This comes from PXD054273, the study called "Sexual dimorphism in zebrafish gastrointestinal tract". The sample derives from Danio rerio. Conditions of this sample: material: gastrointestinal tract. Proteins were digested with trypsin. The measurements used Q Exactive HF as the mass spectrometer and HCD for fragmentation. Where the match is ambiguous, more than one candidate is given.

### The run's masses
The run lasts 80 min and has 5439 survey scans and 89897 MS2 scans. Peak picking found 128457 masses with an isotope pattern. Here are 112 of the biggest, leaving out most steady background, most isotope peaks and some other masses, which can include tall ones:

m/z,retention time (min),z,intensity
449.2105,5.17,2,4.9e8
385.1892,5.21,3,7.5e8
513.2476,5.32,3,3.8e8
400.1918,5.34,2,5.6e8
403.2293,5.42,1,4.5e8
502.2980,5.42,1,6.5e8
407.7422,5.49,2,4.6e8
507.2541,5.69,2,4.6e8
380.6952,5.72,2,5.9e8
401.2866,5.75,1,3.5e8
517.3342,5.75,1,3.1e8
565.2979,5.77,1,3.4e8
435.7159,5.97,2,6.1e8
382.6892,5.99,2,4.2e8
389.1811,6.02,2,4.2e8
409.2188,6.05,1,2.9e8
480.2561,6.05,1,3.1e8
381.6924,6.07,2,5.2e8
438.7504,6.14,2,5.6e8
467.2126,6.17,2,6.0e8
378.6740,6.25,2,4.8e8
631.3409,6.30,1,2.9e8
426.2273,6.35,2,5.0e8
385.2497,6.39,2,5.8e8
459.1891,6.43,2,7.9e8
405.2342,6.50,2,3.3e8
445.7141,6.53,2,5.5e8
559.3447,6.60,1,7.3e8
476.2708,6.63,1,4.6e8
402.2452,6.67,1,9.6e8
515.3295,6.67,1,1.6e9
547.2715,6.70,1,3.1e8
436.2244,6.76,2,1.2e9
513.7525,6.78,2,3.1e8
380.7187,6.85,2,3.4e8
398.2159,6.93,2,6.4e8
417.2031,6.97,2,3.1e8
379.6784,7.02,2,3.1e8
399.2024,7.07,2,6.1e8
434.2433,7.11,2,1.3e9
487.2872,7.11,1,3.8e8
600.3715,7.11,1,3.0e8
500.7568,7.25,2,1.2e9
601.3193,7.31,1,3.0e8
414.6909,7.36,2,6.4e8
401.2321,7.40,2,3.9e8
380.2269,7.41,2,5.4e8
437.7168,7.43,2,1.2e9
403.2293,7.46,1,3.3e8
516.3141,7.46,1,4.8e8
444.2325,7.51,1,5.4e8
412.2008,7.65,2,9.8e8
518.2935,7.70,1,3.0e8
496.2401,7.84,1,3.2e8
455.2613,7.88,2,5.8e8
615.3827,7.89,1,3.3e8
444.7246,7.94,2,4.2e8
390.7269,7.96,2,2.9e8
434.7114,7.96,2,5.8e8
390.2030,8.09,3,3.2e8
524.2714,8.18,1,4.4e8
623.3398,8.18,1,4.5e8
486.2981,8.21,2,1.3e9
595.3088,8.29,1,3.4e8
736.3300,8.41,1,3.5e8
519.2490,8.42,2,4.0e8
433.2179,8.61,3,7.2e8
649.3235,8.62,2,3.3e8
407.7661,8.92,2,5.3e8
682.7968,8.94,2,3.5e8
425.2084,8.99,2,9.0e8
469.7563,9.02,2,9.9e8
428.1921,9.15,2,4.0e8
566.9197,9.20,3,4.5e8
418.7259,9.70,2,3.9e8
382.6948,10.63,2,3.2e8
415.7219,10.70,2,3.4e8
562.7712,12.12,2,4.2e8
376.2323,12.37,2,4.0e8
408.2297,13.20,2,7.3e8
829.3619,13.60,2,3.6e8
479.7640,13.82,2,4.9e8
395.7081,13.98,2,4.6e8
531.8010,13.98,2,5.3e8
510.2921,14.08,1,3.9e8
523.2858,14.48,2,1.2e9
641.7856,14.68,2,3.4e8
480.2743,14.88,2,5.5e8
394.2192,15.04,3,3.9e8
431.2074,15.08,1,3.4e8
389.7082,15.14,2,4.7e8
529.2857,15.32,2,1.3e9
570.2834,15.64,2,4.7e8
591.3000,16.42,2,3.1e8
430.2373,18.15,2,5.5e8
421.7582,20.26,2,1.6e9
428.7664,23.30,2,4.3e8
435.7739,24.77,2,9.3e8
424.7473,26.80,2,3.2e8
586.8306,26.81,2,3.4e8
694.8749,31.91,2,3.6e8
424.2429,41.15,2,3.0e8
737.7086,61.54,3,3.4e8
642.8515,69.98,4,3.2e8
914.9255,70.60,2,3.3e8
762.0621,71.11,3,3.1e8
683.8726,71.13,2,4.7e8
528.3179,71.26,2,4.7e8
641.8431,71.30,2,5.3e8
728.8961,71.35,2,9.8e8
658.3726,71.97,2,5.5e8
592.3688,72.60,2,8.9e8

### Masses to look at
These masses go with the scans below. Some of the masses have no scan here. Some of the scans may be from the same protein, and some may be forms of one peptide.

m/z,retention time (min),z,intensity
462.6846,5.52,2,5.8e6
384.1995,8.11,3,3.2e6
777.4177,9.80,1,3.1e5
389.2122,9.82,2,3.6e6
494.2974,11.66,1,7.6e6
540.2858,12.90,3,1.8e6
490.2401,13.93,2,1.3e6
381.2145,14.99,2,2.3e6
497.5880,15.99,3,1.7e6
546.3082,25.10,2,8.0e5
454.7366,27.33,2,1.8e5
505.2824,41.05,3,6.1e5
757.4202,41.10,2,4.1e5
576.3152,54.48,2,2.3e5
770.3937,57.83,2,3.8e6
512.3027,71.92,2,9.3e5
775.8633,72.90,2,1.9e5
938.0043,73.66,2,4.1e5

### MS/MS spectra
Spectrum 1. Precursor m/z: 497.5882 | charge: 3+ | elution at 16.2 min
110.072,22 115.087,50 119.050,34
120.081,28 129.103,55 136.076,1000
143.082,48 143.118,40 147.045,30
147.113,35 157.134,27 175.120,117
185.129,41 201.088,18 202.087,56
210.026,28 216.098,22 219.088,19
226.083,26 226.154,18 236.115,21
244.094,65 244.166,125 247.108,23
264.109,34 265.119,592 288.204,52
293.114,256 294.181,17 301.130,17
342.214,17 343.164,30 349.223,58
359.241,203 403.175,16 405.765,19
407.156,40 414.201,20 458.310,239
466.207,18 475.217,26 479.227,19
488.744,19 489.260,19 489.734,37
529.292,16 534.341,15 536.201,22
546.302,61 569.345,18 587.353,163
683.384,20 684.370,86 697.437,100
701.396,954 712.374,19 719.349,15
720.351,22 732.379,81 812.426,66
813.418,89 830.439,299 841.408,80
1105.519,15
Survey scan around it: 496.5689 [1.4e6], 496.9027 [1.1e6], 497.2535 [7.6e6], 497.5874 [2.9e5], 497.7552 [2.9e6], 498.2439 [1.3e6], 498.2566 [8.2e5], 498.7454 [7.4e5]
Possible peptides: {"AAAEVNKDYGLDPK": "fairly confident, 90%"}
Protein: Fumarate hydratase, mitochondrial (fh, Q7SX99)
Matched peaks: [(115.087, "a2"), (129.103, "y1-H2O"), (136.076, "Y immonium"), (143.082, "b2"), (147.113, "y1"), (226.154, "y2-H2O"), (244.166, "y2"), (342.214, "internal VNK"), (343.164, "b4"), (414.201, "internal AEVN"), (684.370, "b7")]

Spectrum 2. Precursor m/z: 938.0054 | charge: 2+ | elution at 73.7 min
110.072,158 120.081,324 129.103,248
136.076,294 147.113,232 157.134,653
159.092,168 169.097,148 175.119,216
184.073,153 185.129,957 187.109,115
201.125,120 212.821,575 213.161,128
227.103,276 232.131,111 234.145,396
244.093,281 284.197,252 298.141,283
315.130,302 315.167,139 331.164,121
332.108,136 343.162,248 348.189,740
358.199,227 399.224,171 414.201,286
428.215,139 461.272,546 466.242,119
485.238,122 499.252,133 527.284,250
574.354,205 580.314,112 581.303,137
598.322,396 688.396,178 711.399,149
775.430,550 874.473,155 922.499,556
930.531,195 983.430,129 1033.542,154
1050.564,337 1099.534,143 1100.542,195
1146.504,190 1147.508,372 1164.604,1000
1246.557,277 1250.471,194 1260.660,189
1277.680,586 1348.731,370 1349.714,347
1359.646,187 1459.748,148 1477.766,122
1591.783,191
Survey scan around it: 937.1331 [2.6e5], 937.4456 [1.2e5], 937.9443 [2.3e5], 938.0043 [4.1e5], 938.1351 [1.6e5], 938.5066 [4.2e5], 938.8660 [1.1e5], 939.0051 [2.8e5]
Possible peptides: {"AIVDQALNQFSNLLNSK": "confident, 99%"}
Protein: Plexin-B2a isoform X1 (plxnb2a.1, A0AC58J7C8)
Matched peaks: [(120.081, "F immonium"), (129.103, "y1-H2O"), (147.113, "y1"), (157.134, "a2"), (185.129, "b2"), (213.161, "internal IV"), (234.145, "y2"), (244.093, "internal DQ"), (284.197, "b3"), (315.130, "internal DQA"), (315.167, "internal SNL"), (331.164, "y3-NH3"), (343.162, "internal VDQ"), (348.189, "y3"), (399.224, "b4"), (414.201, "internal VDQA"), (428.215, "internal DQAL"), (461.272, "y4"), (527.284, "b5"), (574.354, "y5"), (580.314, "b6-H2O"), (581.303, "b6-NH3"), (598.322, "b6"), (688.396, "y6"), (711.399, "b7"), (775.430, "y7"), (922.499, "y8"), (1033.542, "y9-NH3"), (1050.564, "y9"), (1164.604, "y10"), (1260.660, "y11-NH3"), (1277.680, "y11"), (1348.731, "y12"), (1459.748, "y13-NH3")]

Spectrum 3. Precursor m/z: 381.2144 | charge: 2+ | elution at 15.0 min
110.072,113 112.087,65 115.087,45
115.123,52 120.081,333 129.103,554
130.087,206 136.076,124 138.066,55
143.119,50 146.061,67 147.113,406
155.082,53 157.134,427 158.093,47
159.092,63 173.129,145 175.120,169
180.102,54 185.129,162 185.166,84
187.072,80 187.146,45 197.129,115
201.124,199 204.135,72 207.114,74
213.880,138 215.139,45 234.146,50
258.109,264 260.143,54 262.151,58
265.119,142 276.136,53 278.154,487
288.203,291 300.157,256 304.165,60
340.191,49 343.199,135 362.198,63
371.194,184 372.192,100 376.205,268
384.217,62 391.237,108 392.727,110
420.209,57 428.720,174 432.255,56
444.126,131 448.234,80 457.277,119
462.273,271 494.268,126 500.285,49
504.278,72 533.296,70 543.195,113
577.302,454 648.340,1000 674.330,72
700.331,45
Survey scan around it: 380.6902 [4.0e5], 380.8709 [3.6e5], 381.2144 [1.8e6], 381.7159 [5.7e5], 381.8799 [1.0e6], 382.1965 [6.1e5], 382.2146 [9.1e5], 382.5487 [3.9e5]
Possible peptides: {"IADAIMK": "confident, 99%"}
Protein: Fumarate hydratase, mitochondrial (fh, Q7SX99)
Matched peaks: [(129.103, "y1-H2O"), (130.087, "y1-NH3"), (147.113, "y1"), (157.134, "a2"), (185.129, "b2"), (187.072, "internal AD"), (258.109, "internal ADA"), (260.143, "y2-H2O"), (278.154, "y2"), (300.157, "b3"), (343.199, "a4"), (371.194, "b4"), (391.237, "y3"), (462.273, "y4"), (577.302, "y5"), (648.340, "y6")]

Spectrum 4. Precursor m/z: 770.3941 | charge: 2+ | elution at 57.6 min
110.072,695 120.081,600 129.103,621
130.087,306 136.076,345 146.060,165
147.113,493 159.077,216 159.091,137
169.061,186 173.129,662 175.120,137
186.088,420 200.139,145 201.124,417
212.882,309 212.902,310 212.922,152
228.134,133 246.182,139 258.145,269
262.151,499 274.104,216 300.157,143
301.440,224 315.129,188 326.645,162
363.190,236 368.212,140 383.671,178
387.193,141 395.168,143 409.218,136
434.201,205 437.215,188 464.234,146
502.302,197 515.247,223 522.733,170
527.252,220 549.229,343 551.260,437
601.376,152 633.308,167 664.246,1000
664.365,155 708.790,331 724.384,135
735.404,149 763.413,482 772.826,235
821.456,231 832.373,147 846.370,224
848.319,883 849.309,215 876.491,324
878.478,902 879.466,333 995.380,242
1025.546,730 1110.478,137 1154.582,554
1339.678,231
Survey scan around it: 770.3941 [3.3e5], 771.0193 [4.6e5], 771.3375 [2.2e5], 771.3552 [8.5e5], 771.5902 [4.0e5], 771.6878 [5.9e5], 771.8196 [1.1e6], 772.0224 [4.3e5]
Possible peptides: {"SLGQEFGGYVQQVK": "confident, 99%"}
Protein: Fumarate hydratase, mitochondrial (fh, Q7SX99)
Matched peaks: [(120.081, "F immonium"), (129.103, "y1-H2O"), (130.087, "y1-NH3"), (136.076, "Y immonium"), (147.113, "y1"), (173.129, "a2"), (201.124, "b2"), (246.182, "y2"), (258.145, "b3"), (315.129, "internal GQE"), (502.302, "y4"), (515.247, "b5"), (601.376, "y5"), (633.308, "y11-NH3++"), (821.456, "y7"), (878.478, "y8"), (1025.546, "y9"), (1154.582, "y10"), (1339.678, "y12")]

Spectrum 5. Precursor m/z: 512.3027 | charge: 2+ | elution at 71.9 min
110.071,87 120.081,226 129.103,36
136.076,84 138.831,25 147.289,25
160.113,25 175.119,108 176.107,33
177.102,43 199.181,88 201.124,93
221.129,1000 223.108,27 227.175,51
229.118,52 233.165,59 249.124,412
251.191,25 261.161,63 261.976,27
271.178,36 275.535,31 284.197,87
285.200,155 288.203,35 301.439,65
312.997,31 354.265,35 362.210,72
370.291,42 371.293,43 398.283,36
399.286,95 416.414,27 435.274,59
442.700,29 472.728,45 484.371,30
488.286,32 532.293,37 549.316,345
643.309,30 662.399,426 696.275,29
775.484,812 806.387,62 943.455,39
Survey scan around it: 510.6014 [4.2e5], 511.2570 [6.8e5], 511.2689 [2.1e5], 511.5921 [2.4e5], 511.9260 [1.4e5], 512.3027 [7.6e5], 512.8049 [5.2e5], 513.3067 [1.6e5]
Possible peptides: {"TFLINFIR": "confident, 99%"}
Protein: Plexin-B2a isoform X1 (plxnb2a.1, A0AC58J7C8)
Matched peaks: [(120.081, "F immonium"), (175.119, "y1"), (199.181, "internal LI-CO"), (221.129, "a2"), (227.175, "internal LI"), (233.165, "internal FL-CO"), (249.124, "b2"), (261.161, "internal FL"), (271.178, "y2-NH3"), (288.203, "y2"), (362.210, "b3"), (435.274, "y3"), (488.286, "internal FLIN"), (532.293, "y4-NH3"), (549.316, "y4"), (662.399, "y5"), (775.484, "y6")]

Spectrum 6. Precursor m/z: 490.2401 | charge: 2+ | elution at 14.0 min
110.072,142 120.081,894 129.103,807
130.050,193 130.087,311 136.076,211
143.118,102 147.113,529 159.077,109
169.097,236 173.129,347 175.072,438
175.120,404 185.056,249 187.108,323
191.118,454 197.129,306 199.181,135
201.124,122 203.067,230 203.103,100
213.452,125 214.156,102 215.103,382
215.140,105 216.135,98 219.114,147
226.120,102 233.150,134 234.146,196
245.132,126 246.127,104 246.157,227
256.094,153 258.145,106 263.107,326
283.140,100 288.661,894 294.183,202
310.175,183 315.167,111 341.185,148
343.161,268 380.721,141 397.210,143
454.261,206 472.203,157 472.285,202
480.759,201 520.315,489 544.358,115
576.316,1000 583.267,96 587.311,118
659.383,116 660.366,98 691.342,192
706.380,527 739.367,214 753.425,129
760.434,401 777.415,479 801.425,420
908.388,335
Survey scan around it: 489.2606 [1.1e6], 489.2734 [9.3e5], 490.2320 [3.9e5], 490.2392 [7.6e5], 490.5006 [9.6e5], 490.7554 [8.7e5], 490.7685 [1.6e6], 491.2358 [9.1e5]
Possible peptides: {"DSAGEPLYK": "fairly confident, 85%", "something unlisted": "doubtful, 15%"}
Protein: Plexin-B2a isoform X1 (plxnb2a.1, A0AC58J7C8)
Matched peaks: [(129.103, "y1-H2O"), (130.087, "y1-NH3"), (136.076, "Y immonium"), (147.113, "y1"), (175.072, "a2"), (185.056, "b2-H2O"), (203.067, "b2"), (256.094, "b3-H2O"), (310.175, "y2"), (397.210, "internal GEPL"), (520.315, "y4"), (706.380, "y6"), (777.415, "y7")]

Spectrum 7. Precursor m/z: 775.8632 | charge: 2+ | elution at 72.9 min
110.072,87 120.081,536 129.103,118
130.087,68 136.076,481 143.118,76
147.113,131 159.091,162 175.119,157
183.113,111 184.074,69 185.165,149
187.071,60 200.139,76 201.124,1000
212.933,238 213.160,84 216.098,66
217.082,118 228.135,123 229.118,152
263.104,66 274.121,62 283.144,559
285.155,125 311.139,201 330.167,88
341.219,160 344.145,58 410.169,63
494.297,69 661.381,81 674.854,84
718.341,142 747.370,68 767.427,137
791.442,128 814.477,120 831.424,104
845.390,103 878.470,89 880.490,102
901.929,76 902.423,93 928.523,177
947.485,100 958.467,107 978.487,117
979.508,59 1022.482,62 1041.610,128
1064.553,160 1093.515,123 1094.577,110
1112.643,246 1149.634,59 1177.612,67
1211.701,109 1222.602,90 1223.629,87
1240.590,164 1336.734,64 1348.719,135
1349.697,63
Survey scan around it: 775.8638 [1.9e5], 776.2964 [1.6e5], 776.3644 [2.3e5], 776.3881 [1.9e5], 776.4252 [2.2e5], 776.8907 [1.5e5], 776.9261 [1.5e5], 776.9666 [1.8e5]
Possible peptides: {"YFFDFLDEQAQK": "confident, 99%"}
Protein: Plexin-B2a isoform X1 (plxnb2a.1, A0AC58J7C8)
Matched peaks: [(120.081, "F immonium"), (129.103, "y1-H2O"), (130.087, "y1-NH3"), (136.076, "Y immonium"), (147.113, "y1"), (283.144, "a2"), (311.139, "b2"), (410.169, "internal FFD"), (718.341, "y6"), (831.424, "y7"), (978.487, "y8"), (1093.515, "y9"), (1240.590, "y10")]
Probably mixed in: IVQVALNGLENILR, 2+, precursor 776.47. Ions: y1 175.119, b2 213.160, b3 341.219, y7 814.477, y8 928.523, y9 1041.610, y10 1112.643, y11 1211.701

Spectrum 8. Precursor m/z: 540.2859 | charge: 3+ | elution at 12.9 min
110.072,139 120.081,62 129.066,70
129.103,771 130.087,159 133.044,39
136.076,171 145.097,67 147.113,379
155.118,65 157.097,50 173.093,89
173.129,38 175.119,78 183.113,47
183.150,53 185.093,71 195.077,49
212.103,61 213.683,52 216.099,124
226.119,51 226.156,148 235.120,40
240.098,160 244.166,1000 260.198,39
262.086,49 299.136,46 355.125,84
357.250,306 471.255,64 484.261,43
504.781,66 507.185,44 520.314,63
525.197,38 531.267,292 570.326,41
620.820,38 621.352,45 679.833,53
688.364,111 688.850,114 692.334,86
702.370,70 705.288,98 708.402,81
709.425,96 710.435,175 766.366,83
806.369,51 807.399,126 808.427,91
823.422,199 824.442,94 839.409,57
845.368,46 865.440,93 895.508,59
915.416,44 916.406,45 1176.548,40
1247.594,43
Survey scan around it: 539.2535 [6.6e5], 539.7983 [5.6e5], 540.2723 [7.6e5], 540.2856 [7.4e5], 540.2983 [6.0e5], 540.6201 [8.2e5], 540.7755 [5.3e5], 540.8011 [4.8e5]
Against scan 1, the neutral mass is about 128.09 Da heavier. Shared peaks include scan 1's y1 and y2. Moved by the same mass: scan 1's b4 to 471.255 (b5 here).
Possible peptides: {"KAAAEVNKDYGLDPK": "fairly confident, 90%"}
Protein: Fumarate hydratase, mitochondrial (fh, Q7SX99)
Matched peaks: [(129.103, "y1-H2O"), (130.087, "y1-NH3"), (136.076, "Y immonium"), (147.113, "y1"), (183.113, "b2-NH3"), (226.156, "y2-H2O"), (244.166, "y2"), (471.255, "b5"), (570.326, "b6"), (679.833, "b13-NH3++"), (807.399, "y7")]

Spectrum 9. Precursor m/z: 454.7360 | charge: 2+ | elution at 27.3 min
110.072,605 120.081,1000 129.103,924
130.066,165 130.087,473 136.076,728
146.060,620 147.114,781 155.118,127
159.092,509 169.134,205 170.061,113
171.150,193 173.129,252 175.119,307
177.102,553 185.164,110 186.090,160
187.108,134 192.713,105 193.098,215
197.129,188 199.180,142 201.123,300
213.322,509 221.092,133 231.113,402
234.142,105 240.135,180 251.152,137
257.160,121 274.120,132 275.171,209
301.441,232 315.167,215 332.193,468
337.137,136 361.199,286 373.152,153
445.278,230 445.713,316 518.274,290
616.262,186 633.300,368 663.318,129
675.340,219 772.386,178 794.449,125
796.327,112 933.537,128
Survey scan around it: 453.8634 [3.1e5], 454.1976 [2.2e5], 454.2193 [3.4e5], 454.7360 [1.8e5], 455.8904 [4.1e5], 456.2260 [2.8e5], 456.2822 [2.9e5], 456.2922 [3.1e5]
Possible peptides: {"KFDWGQK": "fairly confident, 95%"}
Protein: Interferon-induced protein 44 (ifi44a5, A0AC58JG48)
Matched peaks: [(120.081, "F immonium"), (129.103, "y1-H2O"), (130.087, "y1-NH3"), (147.114, "y1"), (159.092, "W immonium"), (257.160, "y2-H2O"), (275.171, "y2"), (315.167, "y3-NH3"), (332.193, "y3"), (518.274, "y4"), (633.300, "y5")]

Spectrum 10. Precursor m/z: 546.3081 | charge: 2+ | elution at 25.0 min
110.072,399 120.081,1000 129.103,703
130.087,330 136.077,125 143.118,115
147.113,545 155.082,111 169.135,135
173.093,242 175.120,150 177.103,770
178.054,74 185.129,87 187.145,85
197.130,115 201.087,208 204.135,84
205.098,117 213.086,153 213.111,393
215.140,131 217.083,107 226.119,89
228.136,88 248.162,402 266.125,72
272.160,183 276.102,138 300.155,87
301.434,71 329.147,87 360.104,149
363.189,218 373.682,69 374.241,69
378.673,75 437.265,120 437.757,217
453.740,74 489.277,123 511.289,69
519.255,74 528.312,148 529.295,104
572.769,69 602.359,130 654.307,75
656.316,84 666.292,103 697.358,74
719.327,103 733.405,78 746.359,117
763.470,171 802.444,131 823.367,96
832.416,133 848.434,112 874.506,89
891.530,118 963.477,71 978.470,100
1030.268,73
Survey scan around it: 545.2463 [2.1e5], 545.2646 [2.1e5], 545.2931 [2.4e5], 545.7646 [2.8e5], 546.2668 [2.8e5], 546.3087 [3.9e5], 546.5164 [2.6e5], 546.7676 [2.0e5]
Possible peptides: {"AEQFKDIIK": "confident, 98%"}
Protein: Fumarate hydratase, mitochondrial (fh, Q7SX99)
Matched peaks: [(120.081, "F immonium"), (129.103, "y1-H2O"), (130.087, "y1-NH3"), (147.113, "y1"), (173.093, "a2"), (201.087, "b2"), (329.147, "b3"), (437.265, "y7-H2O++"), (437.757, "y7-NH3++"), (519.255, "internal QFKD"), (719.327, "b6"), (763.470, "y6"), (832.416, "b7"), (874.506, "y7-NH3"), (891.530, "y7")]
Probably mixed in: DEDMLVTGGR, 2+, precursor 546.75. Ions: y1 175.120, b3 360.104, y5 489.277, y6 602.359, y7 733.405, y8 848.434

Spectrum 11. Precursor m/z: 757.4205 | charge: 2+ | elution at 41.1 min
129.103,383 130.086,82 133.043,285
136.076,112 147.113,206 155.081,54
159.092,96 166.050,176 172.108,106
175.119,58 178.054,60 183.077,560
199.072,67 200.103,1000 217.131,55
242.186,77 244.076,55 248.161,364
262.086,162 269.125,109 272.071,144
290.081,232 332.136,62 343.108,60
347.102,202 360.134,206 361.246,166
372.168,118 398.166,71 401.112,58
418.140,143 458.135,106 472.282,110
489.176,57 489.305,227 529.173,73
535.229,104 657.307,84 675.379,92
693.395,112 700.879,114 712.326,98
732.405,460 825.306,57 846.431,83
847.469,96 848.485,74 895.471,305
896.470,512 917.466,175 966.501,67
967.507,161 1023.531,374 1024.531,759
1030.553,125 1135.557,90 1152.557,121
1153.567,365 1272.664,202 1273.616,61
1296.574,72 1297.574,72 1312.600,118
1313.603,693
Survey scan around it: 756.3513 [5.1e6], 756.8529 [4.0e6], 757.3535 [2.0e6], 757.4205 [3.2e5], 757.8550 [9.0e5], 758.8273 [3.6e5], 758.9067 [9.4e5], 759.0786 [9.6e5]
Possible peptides: {"IKNQLANLEESVR": "fairly confident, 90%"}
Protein: Plexin-B2a isoform X1 (plxnb2a.1, A0AC58J7C8)
Matched peaks: [(175.119, "y1"), (242.186, "b2"), (700.879, "y12++"), (846.431, "y7"), (917.466, "y8"), (1030.553, "y9"), (1272.664, "y11")]
Probably mixed in: AQC(+57.02)EGAYGWQITK, 2+, precursor 756.35. Ions: y1 147.113, b2 200.103, y2 248.161, b3 360.134, y3 361.246, b4 489.176, y4 489.305, y5 675.379, y6 732.405, y7 895.471, y8 966.501, y9 1023.531, y11 1312.600

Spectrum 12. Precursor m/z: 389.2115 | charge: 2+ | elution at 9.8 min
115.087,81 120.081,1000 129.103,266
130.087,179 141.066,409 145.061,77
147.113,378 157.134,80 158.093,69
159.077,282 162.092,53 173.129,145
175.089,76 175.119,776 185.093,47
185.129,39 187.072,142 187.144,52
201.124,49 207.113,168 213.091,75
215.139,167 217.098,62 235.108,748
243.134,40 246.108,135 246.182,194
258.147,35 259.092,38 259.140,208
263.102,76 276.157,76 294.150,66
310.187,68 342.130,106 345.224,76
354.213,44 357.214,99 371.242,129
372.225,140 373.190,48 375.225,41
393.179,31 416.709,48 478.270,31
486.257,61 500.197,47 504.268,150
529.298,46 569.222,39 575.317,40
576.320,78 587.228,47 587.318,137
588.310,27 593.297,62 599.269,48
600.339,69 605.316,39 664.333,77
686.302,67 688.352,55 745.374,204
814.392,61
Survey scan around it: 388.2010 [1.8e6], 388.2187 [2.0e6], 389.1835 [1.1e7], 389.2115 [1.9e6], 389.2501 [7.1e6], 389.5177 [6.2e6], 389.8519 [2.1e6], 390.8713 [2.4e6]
Relative to scan 3, the neutral mass is about 15.99 Da heavier. The peaks in common include scan 3's b2 and y1. Moved by the same mass: scan 3's y2 to 294.150, y4 to 478.270, y5 to 593.297, y6 to 664.333.
Possible peptides: {"IADAIM(+15.99)K": "fairly confident, 90%"}
Protein: Fumarate hydratase, mitochondrial (fh, Q7SX99)
Matched peaks: [(129.103, "y1-H2O"), (130.087, "y1-NH3"), (147.113, "y1"), (157.134, "a2"), (185.129, "b2"), (294.150, "y2"), (357.214, "prec-CH4SO++"), (478.270, "y4"), (529.298, "y5-CH4SO"), (593.297, "y5"), (600.339, "y6-CH4SO"), (664.333, "y6")]

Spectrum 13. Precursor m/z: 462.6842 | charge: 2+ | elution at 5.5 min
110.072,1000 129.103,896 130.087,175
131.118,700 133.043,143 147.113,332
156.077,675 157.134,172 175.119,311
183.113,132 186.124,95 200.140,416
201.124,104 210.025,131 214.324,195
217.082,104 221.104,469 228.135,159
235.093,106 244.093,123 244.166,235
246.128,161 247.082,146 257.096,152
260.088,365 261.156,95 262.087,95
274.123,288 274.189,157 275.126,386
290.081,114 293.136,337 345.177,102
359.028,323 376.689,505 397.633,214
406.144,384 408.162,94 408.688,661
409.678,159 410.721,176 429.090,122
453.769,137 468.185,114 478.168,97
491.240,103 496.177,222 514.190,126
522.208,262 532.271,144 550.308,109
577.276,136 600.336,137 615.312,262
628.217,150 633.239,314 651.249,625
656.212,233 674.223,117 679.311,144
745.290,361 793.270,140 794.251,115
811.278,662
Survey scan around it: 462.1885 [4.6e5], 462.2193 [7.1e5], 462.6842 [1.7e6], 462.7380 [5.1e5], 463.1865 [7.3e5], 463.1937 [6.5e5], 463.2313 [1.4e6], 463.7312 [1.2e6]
Possible peptides: {"LC(+57.02)ENDHH": "confident, 99%"}
Protein: Plexin-B2a isoform X1 (plxnb2a.1, A0AC58J7C8)
Matched peaks: [(110.072, "H immonium"), (133.043, "C(cam) immonium"), (156.077, "y1"), (246.128, "a2"), (274.123, "b2"), (275.126, "y2-H2O"), (293.136, "y2"), (397.633, "y6-NH3++"), (406.144, "y6++"), (408.162, "y3"), (496.177, "internal ENDH"), (522.208, "y4"), (633.239, "y5-H2O"), (651.249, "y5"), (793.270, "y6-H2O"), (794.251, "y6-NH3"), (811.278, "y6")]

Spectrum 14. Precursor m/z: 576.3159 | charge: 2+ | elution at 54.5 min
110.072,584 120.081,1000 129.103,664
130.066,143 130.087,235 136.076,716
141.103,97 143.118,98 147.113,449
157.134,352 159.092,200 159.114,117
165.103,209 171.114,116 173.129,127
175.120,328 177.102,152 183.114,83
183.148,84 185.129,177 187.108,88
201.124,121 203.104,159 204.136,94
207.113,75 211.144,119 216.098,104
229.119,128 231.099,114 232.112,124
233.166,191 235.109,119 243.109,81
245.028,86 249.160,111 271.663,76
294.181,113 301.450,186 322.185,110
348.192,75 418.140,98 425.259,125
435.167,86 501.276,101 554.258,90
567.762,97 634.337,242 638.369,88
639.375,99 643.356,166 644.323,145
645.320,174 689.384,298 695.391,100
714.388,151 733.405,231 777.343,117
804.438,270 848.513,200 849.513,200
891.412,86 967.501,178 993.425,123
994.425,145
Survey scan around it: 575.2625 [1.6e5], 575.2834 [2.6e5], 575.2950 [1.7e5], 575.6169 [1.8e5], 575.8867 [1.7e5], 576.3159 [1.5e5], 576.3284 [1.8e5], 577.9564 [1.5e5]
Possible peptides: {"ALYAVSC(+57.02)LVR": "fairly confident, 85%", "something unlisted": "doubtful, 15%"}
Protein: Hsp70-binding protein 1 (hspbp1, A0A8N1Z3C4)
Matched peaks: [(136.076, "Y immonium"), (157.134, "a2"), (175.120, "y1"), (185.129, "b2"), (348.192, "b3"), (634.337, "y5"), (733.405, "y6"), (804.438, "y7"), (967.501, "y8")]

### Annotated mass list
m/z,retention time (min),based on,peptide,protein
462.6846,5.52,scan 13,LC(+57.02)ENDHH,plxnb2a.1
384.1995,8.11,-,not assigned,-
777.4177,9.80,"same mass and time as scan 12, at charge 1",IADAIM(+15.99)K,fh
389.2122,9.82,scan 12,IADAIM(+15.99)K,fh
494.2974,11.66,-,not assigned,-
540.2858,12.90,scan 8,KAAAEVNKDYGLDPK,fh
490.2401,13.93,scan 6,DSAGEPLYK,plxnb2a.1
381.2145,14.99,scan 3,IADAIMK,fh
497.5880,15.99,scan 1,AAAEVNKDYGLDPK,fh
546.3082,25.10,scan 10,AEQFKDIIK,fh
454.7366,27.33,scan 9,KFDWGQK,ifi44a5
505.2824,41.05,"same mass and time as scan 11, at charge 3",IKNQLANLEESVR,plxnb2a.1
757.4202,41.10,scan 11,IKNQLANLEESVR,plxnb2a.1
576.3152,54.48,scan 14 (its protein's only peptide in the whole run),ALYAVSC(+57.02)LVR,hspbp1 (rests on one peptide)
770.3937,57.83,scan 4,SLGQEFGGYVQQVK,fh
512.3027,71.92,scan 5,TFLINFIR,plxnb2a.1
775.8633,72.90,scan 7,YFFDFLDEQAQK,plxnb2a.1
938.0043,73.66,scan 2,AIVDQALNQFSNLLNSK,plxnb2a.1

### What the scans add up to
- Scans 1, 3, 4, 8, 10 and 12: 5 peptides of Fumarate hydratase, mitochondrial (fh, Q7SX99). These scans cover residues 100-121, 221-229 and 242-255 of its 509 residues.
- Scans 2, 5, 6, 7, 11 and 13: 6 peptides of Plexin-B2a isoform X1 (plxnb2a.1, A0AC58J7C8). These scans cover residues 253-259, 1261-1273, 1337-1361, 1442-1450 and 1682-1693 of its 1864 residues.